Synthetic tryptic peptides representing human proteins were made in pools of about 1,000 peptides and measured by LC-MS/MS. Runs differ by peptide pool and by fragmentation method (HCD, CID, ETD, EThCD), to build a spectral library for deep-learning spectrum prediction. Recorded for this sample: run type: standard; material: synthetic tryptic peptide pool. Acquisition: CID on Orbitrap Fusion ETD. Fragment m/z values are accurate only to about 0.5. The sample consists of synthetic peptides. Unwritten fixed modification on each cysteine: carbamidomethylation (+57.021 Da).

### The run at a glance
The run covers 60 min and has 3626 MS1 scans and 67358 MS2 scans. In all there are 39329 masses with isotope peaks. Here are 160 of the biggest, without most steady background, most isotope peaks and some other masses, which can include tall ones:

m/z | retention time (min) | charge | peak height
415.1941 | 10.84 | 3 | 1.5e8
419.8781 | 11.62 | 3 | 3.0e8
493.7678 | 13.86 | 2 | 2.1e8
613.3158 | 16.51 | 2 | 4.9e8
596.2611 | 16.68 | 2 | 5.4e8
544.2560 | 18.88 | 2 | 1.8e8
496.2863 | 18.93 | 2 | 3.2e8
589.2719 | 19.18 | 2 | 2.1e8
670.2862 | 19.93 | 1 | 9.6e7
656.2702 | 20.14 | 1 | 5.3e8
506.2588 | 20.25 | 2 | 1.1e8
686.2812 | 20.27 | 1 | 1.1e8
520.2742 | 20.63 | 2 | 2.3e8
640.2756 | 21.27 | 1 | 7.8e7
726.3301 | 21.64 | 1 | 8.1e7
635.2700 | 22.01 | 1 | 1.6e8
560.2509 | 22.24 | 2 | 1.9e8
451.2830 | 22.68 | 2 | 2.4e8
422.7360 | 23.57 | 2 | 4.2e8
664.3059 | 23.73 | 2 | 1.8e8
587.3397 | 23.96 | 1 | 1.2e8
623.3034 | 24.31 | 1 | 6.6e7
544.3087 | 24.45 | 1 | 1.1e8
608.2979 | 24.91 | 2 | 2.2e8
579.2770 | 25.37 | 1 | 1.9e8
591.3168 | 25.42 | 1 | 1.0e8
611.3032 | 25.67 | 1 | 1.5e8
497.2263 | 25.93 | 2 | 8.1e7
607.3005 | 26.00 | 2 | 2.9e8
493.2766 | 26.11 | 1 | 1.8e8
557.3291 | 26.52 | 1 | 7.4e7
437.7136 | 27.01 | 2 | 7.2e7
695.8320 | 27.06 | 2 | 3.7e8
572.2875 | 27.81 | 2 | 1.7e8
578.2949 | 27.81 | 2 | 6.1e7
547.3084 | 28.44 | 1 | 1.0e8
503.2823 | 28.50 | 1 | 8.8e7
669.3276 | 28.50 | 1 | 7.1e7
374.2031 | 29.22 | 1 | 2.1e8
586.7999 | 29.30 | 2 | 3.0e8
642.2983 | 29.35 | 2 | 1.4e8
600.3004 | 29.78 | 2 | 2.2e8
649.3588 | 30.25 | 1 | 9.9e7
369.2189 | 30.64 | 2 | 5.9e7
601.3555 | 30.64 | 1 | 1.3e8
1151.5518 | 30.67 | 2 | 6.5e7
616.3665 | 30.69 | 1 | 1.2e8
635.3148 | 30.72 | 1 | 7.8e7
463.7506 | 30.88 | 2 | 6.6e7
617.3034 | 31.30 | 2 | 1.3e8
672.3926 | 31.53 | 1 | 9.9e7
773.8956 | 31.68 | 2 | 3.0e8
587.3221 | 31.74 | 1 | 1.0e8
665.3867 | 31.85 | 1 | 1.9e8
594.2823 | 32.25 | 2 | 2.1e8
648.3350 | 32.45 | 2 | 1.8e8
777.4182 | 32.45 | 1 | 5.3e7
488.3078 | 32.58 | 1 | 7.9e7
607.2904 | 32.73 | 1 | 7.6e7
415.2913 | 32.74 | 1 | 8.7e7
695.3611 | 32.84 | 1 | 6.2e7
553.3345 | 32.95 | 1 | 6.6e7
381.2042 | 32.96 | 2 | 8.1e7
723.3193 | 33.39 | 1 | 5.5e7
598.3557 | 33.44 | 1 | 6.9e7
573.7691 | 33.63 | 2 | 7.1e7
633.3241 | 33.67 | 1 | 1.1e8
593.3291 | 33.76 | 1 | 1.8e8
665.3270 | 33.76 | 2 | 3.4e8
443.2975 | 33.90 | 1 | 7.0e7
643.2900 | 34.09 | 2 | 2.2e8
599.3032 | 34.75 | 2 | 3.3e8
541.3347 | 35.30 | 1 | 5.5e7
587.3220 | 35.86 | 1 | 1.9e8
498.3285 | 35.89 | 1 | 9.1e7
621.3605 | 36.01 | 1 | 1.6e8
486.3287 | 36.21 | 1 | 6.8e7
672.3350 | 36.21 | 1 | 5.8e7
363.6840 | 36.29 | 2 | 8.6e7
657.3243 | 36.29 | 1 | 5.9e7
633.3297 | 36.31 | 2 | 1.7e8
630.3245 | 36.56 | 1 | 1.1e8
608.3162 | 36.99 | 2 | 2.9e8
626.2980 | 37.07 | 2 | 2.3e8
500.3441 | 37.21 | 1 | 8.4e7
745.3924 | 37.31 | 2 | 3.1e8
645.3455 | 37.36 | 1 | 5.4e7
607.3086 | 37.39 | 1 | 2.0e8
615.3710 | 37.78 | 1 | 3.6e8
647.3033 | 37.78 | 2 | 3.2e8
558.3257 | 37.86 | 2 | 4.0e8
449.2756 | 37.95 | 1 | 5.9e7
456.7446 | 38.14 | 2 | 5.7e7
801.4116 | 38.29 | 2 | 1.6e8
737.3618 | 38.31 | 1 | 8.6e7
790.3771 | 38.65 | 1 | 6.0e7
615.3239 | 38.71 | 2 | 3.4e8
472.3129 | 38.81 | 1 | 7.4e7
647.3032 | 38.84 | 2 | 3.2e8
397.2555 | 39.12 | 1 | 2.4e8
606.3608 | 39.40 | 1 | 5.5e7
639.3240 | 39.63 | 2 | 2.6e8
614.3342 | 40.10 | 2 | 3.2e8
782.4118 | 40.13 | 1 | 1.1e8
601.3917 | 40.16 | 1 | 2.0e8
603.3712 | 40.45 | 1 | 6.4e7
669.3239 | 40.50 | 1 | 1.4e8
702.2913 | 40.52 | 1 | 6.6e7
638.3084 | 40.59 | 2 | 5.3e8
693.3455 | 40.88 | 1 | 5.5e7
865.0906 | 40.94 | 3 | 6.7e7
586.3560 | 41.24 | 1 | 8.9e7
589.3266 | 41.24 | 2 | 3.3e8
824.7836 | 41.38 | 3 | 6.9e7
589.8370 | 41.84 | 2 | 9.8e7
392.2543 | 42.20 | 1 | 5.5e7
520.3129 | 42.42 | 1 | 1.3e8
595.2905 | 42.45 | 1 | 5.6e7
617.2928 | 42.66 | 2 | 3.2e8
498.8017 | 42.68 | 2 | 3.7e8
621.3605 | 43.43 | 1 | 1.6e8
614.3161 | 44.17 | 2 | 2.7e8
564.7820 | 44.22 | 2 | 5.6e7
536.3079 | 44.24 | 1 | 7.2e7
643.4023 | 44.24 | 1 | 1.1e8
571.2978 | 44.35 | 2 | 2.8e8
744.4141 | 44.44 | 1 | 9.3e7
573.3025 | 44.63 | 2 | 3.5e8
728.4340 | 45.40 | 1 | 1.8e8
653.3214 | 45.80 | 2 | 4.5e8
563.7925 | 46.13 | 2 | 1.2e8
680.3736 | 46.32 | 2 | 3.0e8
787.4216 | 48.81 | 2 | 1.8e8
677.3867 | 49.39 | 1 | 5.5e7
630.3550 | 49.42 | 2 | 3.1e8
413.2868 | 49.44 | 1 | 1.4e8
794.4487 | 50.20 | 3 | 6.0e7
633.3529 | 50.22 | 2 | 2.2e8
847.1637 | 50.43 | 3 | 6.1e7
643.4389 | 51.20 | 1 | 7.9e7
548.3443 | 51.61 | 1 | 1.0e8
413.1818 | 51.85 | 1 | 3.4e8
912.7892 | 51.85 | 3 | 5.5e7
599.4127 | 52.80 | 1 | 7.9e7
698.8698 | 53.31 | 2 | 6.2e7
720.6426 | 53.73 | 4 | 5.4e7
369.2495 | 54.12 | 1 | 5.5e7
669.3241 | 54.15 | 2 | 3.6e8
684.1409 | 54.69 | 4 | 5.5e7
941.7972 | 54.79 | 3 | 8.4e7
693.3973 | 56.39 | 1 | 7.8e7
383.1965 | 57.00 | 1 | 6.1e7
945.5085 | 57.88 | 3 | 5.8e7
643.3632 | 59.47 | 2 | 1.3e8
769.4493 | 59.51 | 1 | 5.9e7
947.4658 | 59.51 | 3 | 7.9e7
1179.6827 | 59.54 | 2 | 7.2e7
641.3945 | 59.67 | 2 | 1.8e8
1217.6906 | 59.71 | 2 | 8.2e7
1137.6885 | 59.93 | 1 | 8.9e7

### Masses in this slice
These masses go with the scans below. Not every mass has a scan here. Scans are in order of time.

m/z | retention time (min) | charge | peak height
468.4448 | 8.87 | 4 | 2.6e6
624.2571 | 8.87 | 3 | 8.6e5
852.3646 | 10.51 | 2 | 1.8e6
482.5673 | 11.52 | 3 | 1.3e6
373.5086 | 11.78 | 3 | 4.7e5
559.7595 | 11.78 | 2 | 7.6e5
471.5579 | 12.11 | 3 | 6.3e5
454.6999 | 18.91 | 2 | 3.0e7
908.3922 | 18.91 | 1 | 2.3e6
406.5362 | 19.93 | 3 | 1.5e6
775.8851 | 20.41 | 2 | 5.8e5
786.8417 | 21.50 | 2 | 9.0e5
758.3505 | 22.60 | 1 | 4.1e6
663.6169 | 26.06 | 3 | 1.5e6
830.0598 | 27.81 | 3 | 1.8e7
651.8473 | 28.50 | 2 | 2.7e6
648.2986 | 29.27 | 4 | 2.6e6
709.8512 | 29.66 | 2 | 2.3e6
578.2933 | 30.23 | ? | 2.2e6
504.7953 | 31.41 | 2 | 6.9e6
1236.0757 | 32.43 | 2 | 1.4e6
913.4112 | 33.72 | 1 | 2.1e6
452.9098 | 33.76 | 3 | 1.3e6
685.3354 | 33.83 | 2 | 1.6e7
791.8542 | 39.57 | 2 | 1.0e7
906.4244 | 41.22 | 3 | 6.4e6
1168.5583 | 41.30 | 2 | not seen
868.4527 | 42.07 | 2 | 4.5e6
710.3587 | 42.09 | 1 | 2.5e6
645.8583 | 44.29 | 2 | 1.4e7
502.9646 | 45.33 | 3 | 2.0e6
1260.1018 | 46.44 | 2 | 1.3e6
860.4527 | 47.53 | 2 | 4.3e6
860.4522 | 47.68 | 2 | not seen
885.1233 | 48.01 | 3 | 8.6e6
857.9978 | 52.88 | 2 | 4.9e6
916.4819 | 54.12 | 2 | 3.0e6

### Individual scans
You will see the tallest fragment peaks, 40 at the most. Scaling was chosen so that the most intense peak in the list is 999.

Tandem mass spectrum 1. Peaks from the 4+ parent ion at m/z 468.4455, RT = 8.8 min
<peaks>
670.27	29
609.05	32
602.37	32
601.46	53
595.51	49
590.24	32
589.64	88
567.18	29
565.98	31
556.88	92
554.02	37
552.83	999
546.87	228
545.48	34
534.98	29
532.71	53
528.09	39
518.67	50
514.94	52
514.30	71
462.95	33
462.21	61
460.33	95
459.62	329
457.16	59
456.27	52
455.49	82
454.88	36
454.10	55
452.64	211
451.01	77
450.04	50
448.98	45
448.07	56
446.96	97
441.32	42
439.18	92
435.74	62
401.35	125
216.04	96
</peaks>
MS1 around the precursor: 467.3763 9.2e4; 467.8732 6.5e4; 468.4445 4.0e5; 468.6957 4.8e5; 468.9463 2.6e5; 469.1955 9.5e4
Peptide matches:
1. SQDSDHPPSHDTQPGEH (99%)
Ion assignments:
439.18 y4
601.46 y11++
401.35 y11+++
446.96 y12+++
216.04 b2
670.27 b6
552.83 y10++ or y15+++

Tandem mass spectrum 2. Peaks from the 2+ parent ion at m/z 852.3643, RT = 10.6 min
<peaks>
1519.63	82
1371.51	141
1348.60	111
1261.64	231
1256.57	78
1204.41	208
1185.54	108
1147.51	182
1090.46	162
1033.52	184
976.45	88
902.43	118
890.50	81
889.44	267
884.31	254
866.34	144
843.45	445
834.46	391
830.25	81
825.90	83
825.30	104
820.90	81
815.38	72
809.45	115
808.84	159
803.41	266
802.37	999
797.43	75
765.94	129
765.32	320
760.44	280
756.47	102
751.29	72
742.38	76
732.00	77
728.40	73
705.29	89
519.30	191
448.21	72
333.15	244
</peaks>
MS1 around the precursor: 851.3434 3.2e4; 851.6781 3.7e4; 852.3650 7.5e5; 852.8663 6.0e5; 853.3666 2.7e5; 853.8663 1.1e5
Peptide matches:
1. SPGGGSGGGGGSSPGEADTGR (99%)
Ion assignments:
333.15 y3
448.21 y4
519.30 y5
705.29 y7
802.37 y8
889.44 y9
976.45 y10
1033.52 y11
1090.46 y12
1147.51 y13
1204.41 y14
1261.64 y15
1348.60 y16
732.00 y18++
1519.63 y19
760.44 y19++
808.84 y20++
728.40 b11
815.38 b12
902.43 b13
1185.54 b16
1256.57 b17
1371.51 b18
751.29 y19-H2O++
797.43 b12-H2O
884.31 b13-H2O
843.45 parent-H2O++
803.41 y8 isotope
890.50 y9 isotope

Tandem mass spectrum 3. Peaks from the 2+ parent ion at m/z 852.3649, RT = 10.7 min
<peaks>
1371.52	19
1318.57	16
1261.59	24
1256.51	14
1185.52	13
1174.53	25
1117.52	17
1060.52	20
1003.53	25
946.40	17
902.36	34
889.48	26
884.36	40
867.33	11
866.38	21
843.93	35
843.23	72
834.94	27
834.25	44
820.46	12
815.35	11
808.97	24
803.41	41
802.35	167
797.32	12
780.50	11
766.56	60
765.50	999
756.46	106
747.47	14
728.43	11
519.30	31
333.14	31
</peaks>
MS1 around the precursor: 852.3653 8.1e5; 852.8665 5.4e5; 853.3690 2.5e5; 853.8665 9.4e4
The same precursor as scan 2 and at about the same time. Shared peaks include that scan's b17, b18, y3, y5, y8, y9, y15 and y20++.
Peptide matches:
1. SPGGGSGGGGGSSPGEADTGR (90%)
Ion assignments:
333.14 y3
519.30 y5
802.35 y8
889.48 y9
1261.59 y15
808.97 y20++
815.35 b12
902.36 b13
1185.52 b16
1256.51 b17
1371.52 b18
797.32 b12-H2O
884.36 b13-H2O
843.23 parent-H2O++
803.41 y8 isotope

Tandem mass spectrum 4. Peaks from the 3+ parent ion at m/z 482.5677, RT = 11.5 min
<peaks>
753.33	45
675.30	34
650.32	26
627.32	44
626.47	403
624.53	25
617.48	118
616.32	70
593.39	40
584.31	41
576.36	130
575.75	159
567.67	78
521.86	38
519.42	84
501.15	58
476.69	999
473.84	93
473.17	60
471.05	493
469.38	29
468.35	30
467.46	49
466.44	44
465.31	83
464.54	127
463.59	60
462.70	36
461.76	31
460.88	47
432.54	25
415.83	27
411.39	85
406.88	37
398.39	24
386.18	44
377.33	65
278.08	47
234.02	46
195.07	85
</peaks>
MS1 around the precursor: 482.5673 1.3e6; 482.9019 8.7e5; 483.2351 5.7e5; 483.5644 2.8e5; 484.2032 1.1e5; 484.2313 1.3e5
Peptide matches:
1. GHTLGVQHDDNPR (99%)
Ion assignments:
386.18 y3
501.15 y4
616.32 y5
753.33 y6
377.33 y6++
519.42 y9++
575.75 y10++
626.47 y11++
195.07 b2
415.83 b8++
617.48 y11-H2O++
278.08 b3-H2O
476.69 parent-H2O+++

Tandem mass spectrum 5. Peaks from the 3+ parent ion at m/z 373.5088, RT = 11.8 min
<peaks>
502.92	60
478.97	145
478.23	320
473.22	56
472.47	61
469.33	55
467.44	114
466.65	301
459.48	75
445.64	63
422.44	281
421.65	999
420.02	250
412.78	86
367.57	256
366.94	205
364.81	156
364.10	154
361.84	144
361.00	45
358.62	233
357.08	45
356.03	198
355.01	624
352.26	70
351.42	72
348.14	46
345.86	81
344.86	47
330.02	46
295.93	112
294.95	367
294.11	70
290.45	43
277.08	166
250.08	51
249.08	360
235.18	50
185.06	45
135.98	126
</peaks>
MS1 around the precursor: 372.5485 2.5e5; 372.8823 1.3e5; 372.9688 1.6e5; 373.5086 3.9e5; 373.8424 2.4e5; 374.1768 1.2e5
Peptide matches:
1. YLDEEGHQK (99%)
Ion assignments:
235.18 y4++
421.65 y7++
478.23 y8++
277.08 b2
412.78 y7-H2O++
249.08 a2
364.10 y6++ or a3
367.57 parent-H2O+++
135.98 Imm-Y

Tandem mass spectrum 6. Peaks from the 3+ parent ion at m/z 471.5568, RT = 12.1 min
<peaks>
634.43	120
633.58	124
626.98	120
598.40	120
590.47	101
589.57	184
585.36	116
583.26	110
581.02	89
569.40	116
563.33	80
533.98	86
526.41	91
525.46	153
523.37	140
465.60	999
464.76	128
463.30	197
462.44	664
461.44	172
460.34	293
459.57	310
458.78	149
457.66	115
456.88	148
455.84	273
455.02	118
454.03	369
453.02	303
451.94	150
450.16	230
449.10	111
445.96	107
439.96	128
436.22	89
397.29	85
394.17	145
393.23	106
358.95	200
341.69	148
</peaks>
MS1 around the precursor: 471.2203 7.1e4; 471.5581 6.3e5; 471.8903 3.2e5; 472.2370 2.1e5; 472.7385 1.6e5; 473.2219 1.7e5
Peptide matches:
1. CGQQQEVHVAEK (99%)
Ion assignments:
583.26 y5
341.69 y6++
598.40 y10++
626.98 y11++
533.98 b9++
569.40 b10++
465.60 parent-H2O+++

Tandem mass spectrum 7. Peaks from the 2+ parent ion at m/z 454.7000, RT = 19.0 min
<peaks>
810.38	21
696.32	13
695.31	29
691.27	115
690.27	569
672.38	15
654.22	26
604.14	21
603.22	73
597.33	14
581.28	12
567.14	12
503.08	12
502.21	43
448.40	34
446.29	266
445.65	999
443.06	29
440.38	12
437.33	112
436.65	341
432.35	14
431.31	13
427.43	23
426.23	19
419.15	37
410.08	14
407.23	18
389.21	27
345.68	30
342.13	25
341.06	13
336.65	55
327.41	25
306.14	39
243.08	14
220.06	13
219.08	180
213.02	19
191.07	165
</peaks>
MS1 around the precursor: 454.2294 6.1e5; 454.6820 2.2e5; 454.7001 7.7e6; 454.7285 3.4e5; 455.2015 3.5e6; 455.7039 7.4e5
Peptide matches:
1. AFSCHSSL (98%)
Ion assignments:
443.06 y4
690.27 y6
419.15 y7++
389.21 b7++
191.07 a2
219.08 y2 or b2
445.65 parent-H2O++
691.27 y6 isotope

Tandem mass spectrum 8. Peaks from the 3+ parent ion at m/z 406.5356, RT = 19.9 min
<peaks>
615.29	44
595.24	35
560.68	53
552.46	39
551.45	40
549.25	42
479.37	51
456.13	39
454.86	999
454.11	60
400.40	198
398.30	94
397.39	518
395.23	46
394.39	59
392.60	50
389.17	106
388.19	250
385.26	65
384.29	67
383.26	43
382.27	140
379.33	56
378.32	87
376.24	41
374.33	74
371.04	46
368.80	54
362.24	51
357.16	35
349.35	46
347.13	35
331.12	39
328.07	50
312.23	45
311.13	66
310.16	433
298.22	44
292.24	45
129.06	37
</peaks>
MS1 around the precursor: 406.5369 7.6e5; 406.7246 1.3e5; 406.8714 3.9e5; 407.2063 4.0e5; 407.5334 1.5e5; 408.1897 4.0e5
Peptide matches:
1. PYGHPAGIDYK (99%)
Ion assignments:
310.16 y2
595.24 y5
298.22 y5++
382.27 y7++
479.37 y9++
397.39 b8++
454.86 b9++
388.19 b8-H2O++

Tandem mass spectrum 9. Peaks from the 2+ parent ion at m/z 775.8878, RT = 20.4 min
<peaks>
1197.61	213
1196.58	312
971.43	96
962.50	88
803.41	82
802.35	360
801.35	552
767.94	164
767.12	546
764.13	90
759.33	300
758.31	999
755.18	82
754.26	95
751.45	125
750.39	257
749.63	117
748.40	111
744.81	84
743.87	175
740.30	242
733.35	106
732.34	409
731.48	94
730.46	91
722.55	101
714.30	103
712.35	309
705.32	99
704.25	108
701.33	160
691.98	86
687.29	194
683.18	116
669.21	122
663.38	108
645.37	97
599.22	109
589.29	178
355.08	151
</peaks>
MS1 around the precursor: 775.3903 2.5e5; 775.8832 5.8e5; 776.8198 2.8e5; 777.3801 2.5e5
Peptide matches:
1. PQEPQGLPDQQASR (90%)
Ion assignments:
589.29 y5
704.25 y6
801.35 y7
971.43 y9
1196.58 y11
663.38 y12++
355.08 b3
750.39 b7
962.50 b9
687.29 y6-NH3
732.34 b7-H2O
767.12 parent-H2O++
751.45 b7 isotope
802.35 y7 isotope
1197.61 y11 isotope

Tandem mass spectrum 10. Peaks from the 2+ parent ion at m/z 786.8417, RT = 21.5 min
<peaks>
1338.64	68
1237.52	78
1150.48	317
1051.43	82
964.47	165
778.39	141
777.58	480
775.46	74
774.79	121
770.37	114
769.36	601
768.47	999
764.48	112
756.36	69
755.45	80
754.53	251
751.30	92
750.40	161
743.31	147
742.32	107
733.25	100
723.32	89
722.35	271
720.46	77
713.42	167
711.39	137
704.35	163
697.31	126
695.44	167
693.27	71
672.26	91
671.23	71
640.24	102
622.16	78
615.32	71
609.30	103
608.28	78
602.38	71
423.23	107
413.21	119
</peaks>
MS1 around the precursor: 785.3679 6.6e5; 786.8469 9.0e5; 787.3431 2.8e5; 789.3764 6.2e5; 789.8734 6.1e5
Peptide matches:
1. NDTGNDHPISVSTSE (99%)
Ion assignments:
423.23 y4
609.30 y6
722.35 y7
622.16 y12++
672.26 y13++
964.47 b9
1051.43 b10
1150.48 b11
1237.52 b12
1338.64 b13
713.42 b14++
704.35 y7-H2O
777.58 parent-H2O++
723.32 y7 isotope

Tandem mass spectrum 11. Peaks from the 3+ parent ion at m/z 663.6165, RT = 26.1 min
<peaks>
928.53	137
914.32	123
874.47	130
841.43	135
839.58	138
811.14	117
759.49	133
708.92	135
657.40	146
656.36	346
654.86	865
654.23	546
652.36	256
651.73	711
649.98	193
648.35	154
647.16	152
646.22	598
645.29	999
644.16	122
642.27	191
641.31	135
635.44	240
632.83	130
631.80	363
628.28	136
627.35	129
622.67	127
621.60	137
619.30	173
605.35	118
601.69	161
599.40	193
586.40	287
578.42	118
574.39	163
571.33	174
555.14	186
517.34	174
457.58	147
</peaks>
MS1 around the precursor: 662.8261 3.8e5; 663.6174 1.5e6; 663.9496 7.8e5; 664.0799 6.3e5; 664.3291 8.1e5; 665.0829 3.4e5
Peptide matches:
1. CNDCHQVFSNATTIANH (90%)
Ion assignments:
555.14 y5
656.36 y6
841.43 y8
928.53 y9
651.73 y12++
914.32 b7
631.80 b10++
657.40 y6 isotope

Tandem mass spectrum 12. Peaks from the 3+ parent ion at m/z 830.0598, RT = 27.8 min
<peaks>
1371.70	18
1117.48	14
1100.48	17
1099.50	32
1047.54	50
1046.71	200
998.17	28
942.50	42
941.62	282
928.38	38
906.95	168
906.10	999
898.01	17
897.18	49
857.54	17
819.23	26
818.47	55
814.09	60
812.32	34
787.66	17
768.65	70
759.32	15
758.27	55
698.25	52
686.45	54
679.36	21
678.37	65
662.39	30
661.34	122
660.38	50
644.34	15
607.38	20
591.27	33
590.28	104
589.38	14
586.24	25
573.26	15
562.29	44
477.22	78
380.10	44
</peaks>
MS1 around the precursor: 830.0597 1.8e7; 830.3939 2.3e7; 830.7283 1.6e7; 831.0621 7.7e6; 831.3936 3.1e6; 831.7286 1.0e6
Peptide matches:
1. QGPNPLAPSPSAPSTSAGLGDCNHR (90%)
Ion assignments:
586.24 y4
758.27 y6
928.38 y8
1371.70 y13
686.45 y13++
814.09 y16++
906.10 y18++
941.62 y19++
998.17 y20++
698.25 y21+++
768.65 y23+++
607.38 b6
678.37 b7
1117.48 b12
477.22 b5-NH3
590.28 b6-NH3
660.38 b7-H2O
661.34 b7-NH3
1099.50 b12-H2O
1046.71 y21++ or b11
591.27 b6-NH3 isotope
662.39 b7-NH3 isotope
679.36 b7 isotope
759.32 y6 isotope

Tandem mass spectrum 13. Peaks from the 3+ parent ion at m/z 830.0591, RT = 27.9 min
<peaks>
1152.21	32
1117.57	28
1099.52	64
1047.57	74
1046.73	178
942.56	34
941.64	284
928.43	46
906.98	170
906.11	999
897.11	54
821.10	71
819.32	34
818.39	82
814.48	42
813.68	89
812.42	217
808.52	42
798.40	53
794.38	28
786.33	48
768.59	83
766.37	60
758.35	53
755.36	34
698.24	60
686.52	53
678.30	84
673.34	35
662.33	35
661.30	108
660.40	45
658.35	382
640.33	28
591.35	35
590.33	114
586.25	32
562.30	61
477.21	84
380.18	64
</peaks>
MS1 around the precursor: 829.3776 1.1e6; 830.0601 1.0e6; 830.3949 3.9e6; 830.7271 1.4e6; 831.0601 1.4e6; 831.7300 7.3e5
The same precursor as scan 12 and at about the same time. Recurring here: scan 12's y4, y6, y8, y13++, y16++, y18++, y19++ and y23+++.
Peptide matches:
1. QGPNPLAPSPSAPSTSAGLGDCNHR (90%)
Ion assignments:
586.25 y4
758.35 y6
928.43 y8
686.52 y13++
813.68 y16++
906.11 y18++
941.64 y19++
1152.21 y23++
768.59 y23+++
678.30 b7
1117.57 b12
477.21 b5-NH3
590.33 b6-NH3
660.40 b7-H2O
661.30 b7-NH3
1046.73 y21++ or b11
591.35 b6-NH3 isotope
662.33 b7-NH3 isotope

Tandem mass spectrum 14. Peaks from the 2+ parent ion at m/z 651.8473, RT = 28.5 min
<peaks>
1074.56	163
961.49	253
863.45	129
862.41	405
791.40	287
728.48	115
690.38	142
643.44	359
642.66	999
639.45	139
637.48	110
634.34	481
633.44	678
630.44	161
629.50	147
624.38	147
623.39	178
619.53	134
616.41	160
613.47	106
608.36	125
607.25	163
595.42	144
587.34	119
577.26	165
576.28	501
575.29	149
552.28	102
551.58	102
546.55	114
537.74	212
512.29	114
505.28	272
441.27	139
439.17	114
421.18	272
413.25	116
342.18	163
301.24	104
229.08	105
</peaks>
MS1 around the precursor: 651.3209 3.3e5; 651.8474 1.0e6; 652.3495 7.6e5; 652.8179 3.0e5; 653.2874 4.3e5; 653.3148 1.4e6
Peptide matches:
1. VEIVATDGGGLSGK (90%)
Ion assignments:
575.29 y7
690.38 y8
791.40 y9
862.41 y10
961.49 y11
1074.56 y12
537.74 y12++
229.08 b2
342.18 b3
441.27 b4
512.29 b5
613.47 b6
728.48 b7
595.42 b6-H2O
413.25 a4
642.66 parent-H2O++
863.45 y10 isotope

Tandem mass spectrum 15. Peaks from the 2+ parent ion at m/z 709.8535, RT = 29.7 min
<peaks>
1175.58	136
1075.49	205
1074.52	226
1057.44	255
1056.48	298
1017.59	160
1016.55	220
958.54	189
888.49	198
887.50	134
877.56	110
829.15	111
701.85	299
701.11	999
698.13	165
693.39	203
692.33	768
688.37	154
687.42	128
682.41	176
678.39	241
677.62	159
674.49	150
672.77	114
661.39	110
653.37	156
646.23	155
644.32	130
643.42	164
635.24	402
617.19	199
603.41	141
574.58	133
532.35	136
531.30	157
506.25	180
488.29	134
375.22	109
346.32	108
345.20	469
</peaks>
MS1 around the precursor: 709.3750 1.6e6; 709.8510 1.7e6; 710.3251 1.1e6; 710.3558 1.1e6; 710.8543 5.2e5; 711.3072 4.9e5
Peptide matches:
1. SSDIEENLSVTPK (99%)
Ion assignments:
345.20 y3
531.30 y5
887.50 y8
1016.55 y9
661.39 b6
888.49 b8
1074.52 b10
1175.58 b11
1056.48 b10-H2O
375.22 a4
701.11 parent-H2O++
1017.59 y9 isotope

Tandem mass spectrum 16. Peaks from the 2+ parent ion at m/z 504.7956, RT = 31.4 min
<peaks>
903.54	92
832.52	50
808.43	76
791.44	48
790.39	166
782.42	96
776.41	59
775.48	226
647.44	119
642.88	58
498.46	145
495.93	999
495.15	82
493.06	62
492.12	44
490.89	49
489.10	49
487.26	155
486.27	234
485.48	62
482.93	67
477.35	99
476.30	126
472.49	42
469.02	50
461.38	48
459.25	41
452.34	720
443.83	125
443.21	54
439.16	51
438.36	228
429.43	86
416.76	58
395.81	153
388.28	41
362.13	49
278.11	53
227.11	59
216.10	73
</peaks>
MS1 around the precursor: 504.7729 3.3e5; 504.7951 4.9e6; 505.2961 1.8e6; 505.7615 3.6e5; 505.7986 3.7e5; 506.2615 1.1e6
Peptide matches:
1. ILIHGLQGAS (99%)
Ion assignments:
362.13 y4
782.42 y8
227.11 b2
477.35 b4
647.44 b6
775.48 b7
832.52 b8
903.54 b9
452.34 b9++
216.10 y3-H2O
459.25 b4-H2O
495.93 parent-H2O++
776.41 b7 isotope

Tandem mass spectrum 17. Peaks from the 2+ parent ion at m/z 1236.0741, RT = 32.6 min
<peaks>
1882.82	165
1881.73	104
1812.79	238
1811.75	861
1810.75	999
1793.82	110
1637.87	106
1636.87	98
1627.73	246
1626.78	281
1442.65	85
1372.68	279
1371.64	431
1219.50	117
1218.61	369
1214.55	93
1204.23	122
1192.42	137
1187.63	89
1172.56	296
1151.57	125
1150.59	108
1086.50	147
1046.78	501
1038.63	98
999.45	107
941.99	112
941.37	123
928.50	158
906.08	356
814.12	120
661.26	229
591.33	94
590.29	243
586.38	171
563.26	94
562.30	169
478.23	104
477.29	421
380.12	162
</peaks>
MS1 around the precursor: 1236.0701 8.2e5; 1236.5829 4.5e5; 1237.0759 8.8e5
Relative to scan 13, the neutral mass is about 17.02 Da lighter. Shared peaks include scan 13's y4, y8, y16++, y18++ and y19++. Shifted by that mass: scan 13's b7 to 661.26.
Peptide matches:
1. (-17.03)-QGPNPLAPSPSAPSTSAGLGDCNHR (99%)
Ion assignments:
586.38 y4
928.50 y8
999.45 y9
1086.50 y10
1187.63 y11
1371.64 y13
1442.65 y14
1626.78 y16
814.12 y16++
1810.75 y18
906.08 y18++
1881.73 y19
941.37 y19++
1046.78 y21++
380.12 b4
477.29 b5
590.29 b6
661.26 b7
1793.82 y18-NH3
562.30 a6
478.23 b5 isotope
591.33 b6 isotope
1372.68 y13 isotope
1627.73 y16 isotope
1811.75 y18 isotope

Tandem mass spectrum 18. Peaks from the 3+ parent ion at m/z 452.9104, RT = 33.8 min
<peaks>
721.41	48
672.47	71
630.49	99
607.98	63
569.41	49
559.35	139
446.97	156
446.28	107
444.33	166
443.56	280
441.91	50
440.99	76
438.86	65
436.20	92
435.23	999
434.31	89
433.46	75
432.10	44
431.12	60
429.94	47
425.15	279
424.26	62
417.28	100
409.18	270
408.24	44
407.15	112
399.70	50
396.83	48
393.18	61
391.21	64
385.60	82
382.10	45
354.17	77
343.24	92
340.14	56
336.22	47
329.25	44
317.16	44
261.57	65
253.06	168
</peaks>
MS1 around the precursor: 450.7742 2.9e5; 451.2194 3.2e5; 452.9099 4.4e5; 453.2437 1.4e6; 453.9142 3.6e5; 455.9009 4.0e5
Peptide matches: none found

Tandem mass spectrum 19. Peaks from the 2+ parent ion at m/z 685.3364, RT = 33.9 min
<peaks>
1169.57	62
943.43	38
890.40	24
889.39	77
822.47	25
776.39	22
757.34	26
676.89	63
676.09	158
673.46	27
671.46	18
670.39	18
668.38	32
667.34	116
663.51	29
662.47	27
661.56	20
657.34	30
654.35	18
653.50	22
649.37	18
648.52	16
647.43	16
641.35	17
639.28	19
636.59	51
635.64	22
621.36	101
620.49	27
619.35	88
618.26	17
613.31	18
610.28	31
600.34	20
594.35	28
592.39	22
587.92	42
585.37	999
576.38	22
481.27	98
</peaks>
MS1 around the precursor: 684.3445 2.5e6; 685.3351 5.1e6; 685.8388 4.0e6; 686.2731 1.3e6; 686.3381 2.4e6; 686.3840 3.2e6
Peptide matches:
1. VTPEGEYIPLDH (99%)
Ion assignments:
481.27 y4
594.35 y5
757.34 y6
943.43 y8
1169.57 y10
585.37 y10++
613.31 b6
776.39 b7
889.39 b8
676.09 parent-H2O++
890.40 b8 isotope

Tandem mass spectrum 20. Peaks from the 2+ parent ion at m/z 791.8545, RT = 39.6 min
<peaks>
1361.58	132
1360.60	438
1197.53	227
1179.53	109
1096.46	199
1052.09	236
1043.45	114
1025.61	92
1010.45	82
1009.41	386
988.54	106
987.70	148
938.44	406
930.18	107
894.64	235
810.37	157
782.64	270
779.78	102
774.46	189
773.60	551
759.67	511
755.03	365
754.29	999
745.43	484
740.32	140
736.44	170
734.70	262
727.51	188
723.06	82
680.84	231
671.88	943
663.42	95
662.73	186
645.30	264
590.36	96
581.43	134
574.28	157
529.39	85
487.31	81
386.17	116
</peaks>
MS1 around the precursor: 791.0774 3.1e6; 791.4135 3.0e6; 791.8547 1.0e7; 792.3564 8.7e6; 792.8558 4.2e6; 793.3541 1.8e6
Peptide matches:
1. HESLDDLQASTYFG (99%)
Ion assignments:
386.17 y3
487.31 y4
574.28 y5
645.30 y6
773.60 y7
810.37 b7
938.44 b8
1009.41 b9
1096.46 b10
1197.53 b11
1360.60 b12
680.84 b12++
754.29 b13++
1179.53 b11-H2O
774.46 y7 isotope
1010.45 b9 isotope
1361.58 b12 isotope

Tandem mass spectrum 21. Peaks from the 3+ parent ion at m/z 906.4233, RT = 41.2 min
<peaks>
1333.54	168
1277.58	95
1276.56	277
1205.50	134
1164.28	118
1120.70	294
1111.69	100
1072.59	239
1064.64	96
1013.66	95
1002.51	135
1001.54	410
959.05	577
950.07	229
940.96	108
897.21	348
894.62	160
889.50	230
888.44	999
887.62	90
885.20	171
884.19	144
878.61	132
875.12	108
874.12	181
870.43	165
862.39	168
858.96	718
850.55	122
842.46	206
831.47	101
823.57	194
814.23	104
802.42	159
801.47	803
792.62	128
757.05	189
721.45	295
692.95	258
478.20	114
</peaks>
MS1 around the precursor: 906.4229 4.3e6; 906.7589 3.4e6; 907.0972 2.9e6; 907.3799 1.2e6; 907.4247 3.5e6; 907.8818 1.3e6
Peptide matches:
1. DRWSSEDEEAAGPSQALSPLLSDTR (90%)
Ion assignments:
478.20 y4
801.47 y7
888.44 y8
1001.54 y9
1072.59 y10
692.95 y13++
721.45 y14++
757.05 y15++
792.62 y16++
1205.50 b10
1276.56 b11
1333.54 b12
823.57 b15++
858.96 b16++
959.05 b18++
1120.70 b21++
1164.28 b22++
870.43 y8-H2O
950.07 b18-H2O++
1111.69 b21-H2O++
802.42 y7 isotope
889.50 y8 isotope
1002.51 y9 isotope
1277.58 b11 isotope

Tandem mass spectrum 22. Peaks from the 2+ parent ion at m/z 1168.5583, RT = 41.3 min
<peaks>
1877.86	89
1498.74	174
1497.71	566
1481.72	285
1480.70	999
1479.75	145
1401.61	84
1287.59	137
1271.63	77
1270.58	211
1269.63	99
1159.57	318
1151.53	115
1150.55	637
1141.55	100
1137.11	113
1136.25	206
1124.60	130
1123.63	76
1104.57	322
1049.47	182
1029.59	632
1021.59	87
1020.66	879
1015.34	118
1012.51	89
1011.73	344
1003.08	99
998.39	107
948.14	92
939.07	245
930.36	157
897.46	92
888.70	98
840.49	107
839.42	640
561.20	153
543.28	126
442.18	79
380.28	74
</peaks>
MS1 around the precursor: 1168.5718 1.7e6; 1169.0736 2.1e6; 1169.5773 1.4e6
Peptide matches:
1. QPIFSQYASHQPLPQATYPY (90%)
Ion assignments:
442.18 y3
543.28 y4
839.42 y7
1049.47 y9
1401.61 y12
1104.57 y19++
1287.59 b11
1497.71 b13
897.46 b16++
948.14 b17++
1029.59 b18++
1141.55 b10-H2O
1269.63 b11-H2O
1270.58 b11-NH3
1479.75 b13-H2O
1480.70 b13-NH3
1877.86 b17-NH3
939.07 b17-H2O++
1020.66 b18-H2O++
840.49 y7 isotope
1271.63 b11-NH3 isotope
1481.72 b13-NH3 isotope
1498.74 b13 isotope

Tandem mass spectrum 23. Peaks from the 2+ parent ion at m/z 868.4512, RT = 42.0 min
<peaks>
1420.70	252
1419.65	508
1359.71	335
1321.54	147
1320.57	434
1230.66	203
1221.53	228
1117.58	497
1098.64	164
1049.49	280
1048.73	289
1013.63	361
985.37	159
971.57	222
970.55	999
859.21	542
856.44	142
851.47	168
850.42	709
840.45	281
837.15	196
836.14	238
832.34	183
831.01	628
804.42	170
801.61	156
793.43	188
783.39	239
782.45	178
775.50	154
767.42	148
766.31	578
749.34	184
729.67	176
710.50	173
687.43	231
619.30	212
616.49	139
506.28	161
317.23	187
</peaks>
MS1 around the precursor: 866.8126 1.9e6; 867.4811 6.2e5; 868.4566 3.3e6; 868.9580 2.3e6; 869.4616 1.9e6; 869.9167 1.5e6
Peptide matches:
1. NYVEIM(+15.99)PSVAEGIKIG (99%)
Ion assignments:
317.23 y3
616.49 y6
687.43 y7
970.55 y10
1117.58 y11
1230.66 y12
1359.71 y13
506.28 b4
619.30 b5
766.31 b6
1049.49 b9
1419.65 b13
831.01 b15++
856.44 y9-NH3
749.34 b6-NH3
1221.53 a11
859.21 parent-H2O++
767.42 b6 isotope
971.57 y10 isotope
1420.70 b13 isotope

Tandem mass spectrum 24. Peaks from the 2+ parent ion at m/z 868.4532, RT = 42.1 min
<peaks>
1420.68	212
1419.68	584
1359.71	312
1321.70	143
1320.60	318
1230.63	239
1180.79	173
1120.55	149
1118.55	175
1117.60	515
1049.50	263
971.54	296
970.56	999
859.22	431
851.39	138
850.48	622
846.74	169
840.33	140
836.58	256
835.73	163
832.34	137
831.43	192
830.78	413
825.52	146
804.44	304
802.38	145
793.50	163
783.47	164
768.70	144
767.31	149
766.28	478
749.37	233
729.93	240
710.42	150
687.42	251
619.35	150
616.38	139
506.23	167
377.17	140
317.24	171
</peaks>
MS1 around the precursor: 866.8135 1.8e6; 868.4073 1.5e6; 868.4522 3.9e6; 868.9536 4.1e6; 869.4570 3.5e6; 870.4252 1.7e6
Same precursor as scan 23 and at about the same time. The peaks in common include scan 23's b13, y3, y6, y7, y10, y11, y12 and y13.
Peptide matches:
1. NYVEIM(+15.99)PSVAEGIKIG (99%)
Ion assignments:
317.24 y3
616.38 y6
687.42 y7
970.56 y10
1117.60 y11
1230.63 y12
1359.71 y13
729.93 y14++
377.17 b3
506.23 b4
619.35 b5
766.28 b6
1049.50 b9
1120.55 b10
1419.68 b13
802.38 y15-H2O++
749.37 b6-NH3
859.22 parent-H2O++
767.31 b6 isotope
971.54 y10 isotope
1118.55 y11 isotope
1420.68 b13 isotope

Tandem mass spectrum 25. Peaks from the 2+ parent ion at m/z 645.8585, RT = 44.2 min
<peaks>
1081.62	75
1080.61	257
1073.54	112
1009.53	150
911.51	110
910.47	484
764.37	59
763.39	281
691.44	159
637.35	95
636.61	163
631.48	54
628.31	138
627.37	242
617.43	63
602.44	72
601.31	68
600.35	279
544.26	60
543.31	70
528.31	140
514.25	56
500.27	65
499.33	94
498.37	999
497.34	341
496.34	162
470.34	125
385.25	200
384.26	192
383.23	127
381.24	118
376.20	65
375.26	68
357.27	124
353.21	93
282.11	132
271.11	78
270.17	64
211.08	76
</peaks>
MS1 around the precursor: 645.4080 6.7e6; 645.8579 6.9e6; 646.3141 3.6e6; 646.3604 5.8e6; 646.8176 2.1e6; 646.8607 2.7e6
Peptide matches:
1. PLAVFYGPLDAK (99%)
Ion assignments:
543.31 y5
600.35 y6
763.39 y7
910.47 y8
1009.53 y9
1080.61 y10
211.08 b2
282.11 b3
381.24 b4
528.31 b5
691.44 b6
1073.54 b10
496.34 y9-H2O++
353.21 a4
601.31 y6 isotope
764.37 y7 isotope
911.51 y8 isotope
1081.62 y10 isotope

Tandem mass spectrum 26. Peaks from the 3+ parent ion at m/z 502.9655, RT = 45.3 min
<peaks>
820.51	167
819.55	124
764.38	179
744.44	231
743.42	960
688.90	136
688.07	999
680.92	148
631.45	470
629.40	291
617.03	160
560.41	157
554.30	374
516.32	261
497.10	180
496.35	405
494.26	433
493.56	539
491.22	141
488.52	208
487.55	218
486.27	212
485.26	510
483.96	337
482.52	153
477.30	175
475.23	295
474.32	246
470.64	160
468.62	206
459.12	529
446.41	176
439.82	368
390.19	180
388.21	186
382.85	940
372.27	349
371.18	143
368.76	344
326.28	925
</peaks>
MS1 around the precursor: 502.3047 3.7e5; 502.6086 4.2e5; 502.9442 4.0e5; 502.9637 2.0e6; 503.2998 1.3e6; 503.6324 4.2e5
Peptide matches:
1. GHVLFPLNLQLGAK (99%)
Ion assignments:
388.21 y4
516.32 y5
629.40 y6
743.42 y7
372.27 y7++
477.30 y9++
483.96 y13+++
554.30 b5
326.28 b6++
764.38 b7
382.85 b7++
439.82 b8++
496.35 b9++
560.41 b10++
617.03 b11++
680.92 b13++
371.18 y4-NH3
497.10 parent-H2O+++
744.44 y7 isotope

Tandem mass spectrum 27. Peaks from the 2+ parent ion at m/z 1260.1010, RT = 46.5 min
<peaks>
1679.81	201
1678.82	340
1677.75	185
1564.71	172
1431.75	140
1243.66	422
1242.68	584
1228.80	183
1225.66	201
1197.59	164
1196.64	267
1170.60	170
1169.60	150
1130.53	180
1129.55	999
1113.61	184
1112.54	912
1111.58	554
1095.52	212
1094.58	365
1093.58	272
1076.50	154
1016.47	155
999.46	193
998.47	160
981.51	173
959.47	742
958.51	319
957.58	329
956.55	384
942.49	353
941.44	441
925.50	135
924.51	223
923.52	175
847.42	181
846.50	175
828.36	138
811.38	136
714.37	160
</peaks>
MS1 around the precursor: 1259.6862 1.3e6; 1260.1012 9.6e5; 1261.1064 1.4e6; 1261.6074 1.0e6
Peptide matches:
1. SSYLEYVSCSSSGGVGGDVLSLAPK (60%)
Ion assignments:
956.55 y10
1112.54 y12
1169.60 y13
1677.75 y18 or b17
1113.61 y12 isotope

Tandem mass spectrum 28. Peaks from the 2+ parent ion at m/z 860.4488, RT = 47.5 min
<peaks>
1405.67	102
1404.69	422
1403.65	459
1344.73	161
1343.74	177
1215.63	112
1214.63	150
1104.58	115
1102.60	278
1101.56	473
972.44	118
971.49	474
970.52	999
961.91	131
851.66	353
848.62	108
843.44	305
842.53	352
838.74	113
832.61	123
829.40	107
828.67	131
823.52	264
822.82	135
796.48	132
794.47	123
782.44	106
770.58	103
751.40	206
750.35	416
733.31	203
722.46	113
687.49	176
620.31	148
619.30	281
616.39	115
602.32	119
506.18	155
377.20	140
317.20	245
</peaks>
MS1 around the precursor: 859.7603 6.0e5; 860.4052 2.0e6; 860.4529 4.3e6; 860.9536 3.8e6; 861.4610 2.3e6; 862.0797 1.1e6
Against scan 23, this peptide measures about 16.00 Da lighter. Recurring here: that scan's b4, b5, y3, y6, y7 and y10. Moved by the same mass: scan 23's b6 to 750.35, b13 to 1403.65, y11 to 1101.56, y12 to 1214.63, y13 to 1343.74.
Peptide matches:
1. NYVEIMPSVAEGIKIG (99%)
Ion assignments:
317.20 y3
616.39 y6
687.49 y7
970.52 y10
1101.56 y11
1214.63 y12
1343.74 y13
377.20 b3
506.18 b4
619.30 b5
750.35 b6
1104.58 b10
1403.65 b13
794.47 y15-H2O++
602.32 b5-NH3
733.31 b6-NH3
829.40 b7-H2O
851.66 parent-H2O++
620.31 b5 isotope
751.40 b6 isotope
971.49 y10 isotope
1102.60 y11 isotope
1215.63 y12 isotope
1344.73 y13 isotope
1404.69 b13 isotope

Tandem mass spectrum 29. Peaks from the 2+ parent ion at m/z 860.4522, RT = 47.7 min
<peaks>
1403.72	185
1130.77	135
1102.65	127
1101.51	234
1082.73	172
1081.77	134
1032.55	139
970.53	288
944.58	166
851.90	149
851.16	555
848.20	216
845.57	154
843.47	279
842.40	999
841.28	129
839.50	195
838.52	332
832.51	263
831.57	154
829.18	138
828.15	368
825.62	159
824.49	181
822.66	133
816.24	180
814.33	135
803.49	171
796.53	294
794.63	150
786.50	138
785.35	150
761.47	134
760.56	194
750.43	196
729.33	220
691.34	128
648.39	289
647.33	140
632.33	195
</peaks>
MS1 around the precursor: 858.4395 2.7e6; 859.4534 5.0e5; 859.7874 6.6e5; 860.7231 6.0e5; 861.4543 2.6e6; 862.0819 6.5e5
The same precursor as scan 28 and at about the same time. Shared peaks include scan 28's b6, b13, y10 and y11.
Peptide matches:
1. NYVEIMPSVAEGIKIG (75%)
Ion assignments:
970.53 y10
1101.51 y11
803.49 y15++
750.43 b6
1403.72 b13
851.16 parent-H2O++
1102.65 y11 isotope

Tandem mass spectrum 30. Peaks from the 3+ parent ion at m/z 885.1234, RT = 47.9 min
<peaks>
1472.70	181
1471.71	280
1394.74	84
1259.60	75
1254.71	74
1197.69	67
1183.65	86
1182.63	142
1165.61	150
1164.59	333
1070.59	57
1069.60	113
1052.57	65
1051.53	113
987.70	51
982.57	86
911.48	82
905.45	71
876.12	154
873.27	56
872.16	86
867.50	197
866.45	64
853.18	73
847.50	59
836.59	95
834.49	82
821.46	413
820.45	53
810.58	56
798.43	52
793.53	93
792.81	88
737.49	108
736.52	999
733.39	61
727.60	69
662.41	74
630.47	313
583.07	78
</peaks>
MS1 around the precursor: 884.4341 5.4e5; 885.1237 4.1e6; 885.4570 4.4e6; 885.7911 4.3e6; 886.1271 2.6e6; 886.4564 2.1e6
Peptide matches:
1. AEIAHLYIASLPDPQEATACLELK (99%)
Ion assignments:
662.41 y5
733.39 y6
834.49 y7
905.45 y8
1259.60 y11
630.47 y11++
1471.71 y13
736.52 y13++
792.81 y14++
836.59 y15++
872.16 y16++
798.43 b7
911.48 b8
982.57 b9
1069.60 b10
1182.63 b11
1394.74 b13
810.58 b15++
1197.69 b22++
727.60 y13-H2O++
1051.53 b10-H2O
1164.59 b11-H2O
987.70 b19-H2O++
1052.57 b10-H2O isotope
1070.59 b10 isotope
1165.61 b11-H2O isotope
1183.65 b11 isotope
1472.70 y13 isotope

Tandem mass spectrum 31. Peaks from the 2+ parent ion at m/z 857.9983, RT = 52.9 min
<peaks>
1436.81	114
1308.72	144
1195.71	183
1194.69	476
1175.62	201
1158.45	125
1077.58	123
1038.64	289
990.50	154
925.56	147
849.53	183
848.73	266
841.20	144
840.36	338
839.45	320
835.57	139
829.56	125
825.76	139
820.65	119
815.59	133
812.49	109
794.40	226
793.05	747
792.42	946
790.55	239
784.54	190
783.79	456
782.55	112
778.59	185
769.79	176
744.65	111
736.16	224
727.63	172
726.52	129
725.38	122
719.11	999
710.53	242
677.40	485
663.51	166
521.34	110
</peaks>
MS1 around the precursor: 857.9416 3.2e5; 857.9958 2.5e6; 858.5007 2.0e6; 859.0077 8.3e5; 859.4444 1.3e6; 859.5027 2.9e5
Peptide matches:
1. LLELAGQSLLRNQFL (99%)
Ion assignments:
521.34 y4
677.40 y5
790.55 y6
990.50 y8
1175.62 y10
725.38 b7
812.49 b8
925.56 b9
1038.64 b10
1194.69 b11
1308.72 b12
1436.81 b13
719.11 b13++
794.40 b8-H2O
792.42 b14++ or y14-H2O++
1195.71 b11 isotope

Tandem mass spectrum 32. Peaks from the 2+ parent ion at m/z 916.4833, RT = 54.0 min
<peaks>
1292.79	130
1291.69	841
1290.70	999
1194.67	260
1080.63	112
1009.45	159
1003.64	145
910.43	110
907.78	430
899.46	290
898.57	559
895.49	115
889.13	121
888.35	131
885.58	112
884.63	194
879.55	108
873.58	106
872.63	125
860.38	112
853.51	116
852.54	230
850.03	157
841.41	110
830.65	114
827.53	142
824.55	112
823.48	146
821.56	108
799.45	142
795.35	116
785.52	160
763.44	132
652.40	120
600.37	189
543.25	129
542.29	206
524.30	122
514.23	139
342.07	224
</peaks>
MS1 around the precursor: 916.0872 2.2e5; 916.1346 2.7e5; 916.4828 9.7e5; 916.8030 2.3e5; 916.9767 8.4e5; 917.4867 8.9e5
Compared with scan 25, the neutral mass is about 541.25 Da heavier. The peaks in common include scan 25's y6, y7, y8, y9 and y10. Moved by the same mass: scan 25's b3 to 823.48 (b8 here).
Peptide matches:
1. PEDSLPLAVFYGPLDAK (90%)
Ion assignments:
600.37 y6
763.44 y7
910.43 y8
1009.45 y9
1080.63 y10
1290.70 y12
342.07 b3
542.29 b5
823.48 b8
524.30 b5-H2O
514.23 a5
907.78 parent-H2O++
1291.69 y12 isotope

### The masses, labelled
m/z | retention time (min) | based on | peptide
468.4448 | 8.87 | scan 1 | SQDSDHPPSHDTQPGEH
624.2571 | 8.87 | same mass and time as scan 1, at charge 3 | SQDSDHPPSHDTQPGEH
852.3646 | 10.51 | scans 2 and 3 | SPGGGSGGGGGSSPGEADTGR
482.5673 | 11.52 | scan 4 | GHTLGVQHDDNPR
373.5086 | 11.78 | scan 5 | YLDEEGHQK
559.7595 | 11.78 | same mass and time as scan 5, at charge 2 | YLDEEGHQK
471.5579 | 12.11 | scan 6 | CGQQQEVHVAEK
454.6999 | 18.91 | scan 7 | AFSCHSSL
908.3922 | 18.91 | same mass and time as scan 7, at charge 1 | AFSCHSSL
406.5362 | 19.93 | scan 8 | PYGHPAGIDYK
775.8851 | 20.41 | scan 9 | PQEPQGLPDQQASR
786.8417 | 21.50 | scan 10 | NDTGNDHPISVSTSE
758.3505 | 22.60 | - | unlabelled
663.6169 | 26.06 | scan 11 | CNDCHQVFSNATTIANH
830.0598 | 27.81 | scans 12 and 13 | QGPNPLAPSPSAPSTSAGLGDCNHR
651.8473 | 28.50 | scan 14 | VEIVATDGGGLSGK
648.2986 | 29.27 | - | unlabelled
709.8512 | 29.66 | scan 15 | SSDIEENLSVTPK
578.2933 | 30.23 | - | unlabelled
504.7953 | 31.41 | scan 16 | ILIHGLQGAS
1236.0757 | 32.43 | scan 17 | (-17.03)-QGPNPLAPSPSAPSTSAGLGDCNHR
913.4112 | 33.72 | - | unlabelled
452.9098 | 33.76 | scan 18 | unlabelled
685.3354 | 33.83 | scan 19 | VTPEGEYIPLDH
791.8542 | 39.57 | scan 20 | HESLDDLQASTYFG
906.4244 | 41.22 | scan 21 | DRWSSEDEEAAGPSQALSPLLSDTR
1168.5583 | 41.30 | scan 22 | QPIFSQYASHQPLPQATYPY
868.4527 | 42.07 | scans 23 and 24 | NYVEIM(+15.99)PSVAEGIKIG
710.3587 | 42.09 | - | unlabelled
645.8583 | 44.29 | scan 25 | PLAVFYGPLDAK
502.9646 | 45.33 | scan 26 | GHVLFPLNLQLGAK
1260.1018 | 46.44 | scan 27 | SSYLEYVSCSSSGGVGGDVLSLAPK (uncertain)
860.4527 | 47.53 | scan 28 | NYVEIMPSVAEGIKIG
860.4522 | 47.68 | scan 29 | NYVEIMPSVAEGIKIG (uncertain)
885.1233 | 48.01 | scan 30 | AEIAHLYIASLPDPQEATACLELK
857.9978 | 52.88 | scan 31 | LLELAGQSLLRNQFL
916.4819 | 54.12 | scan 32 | PEDSLPLAVFYGPLDAK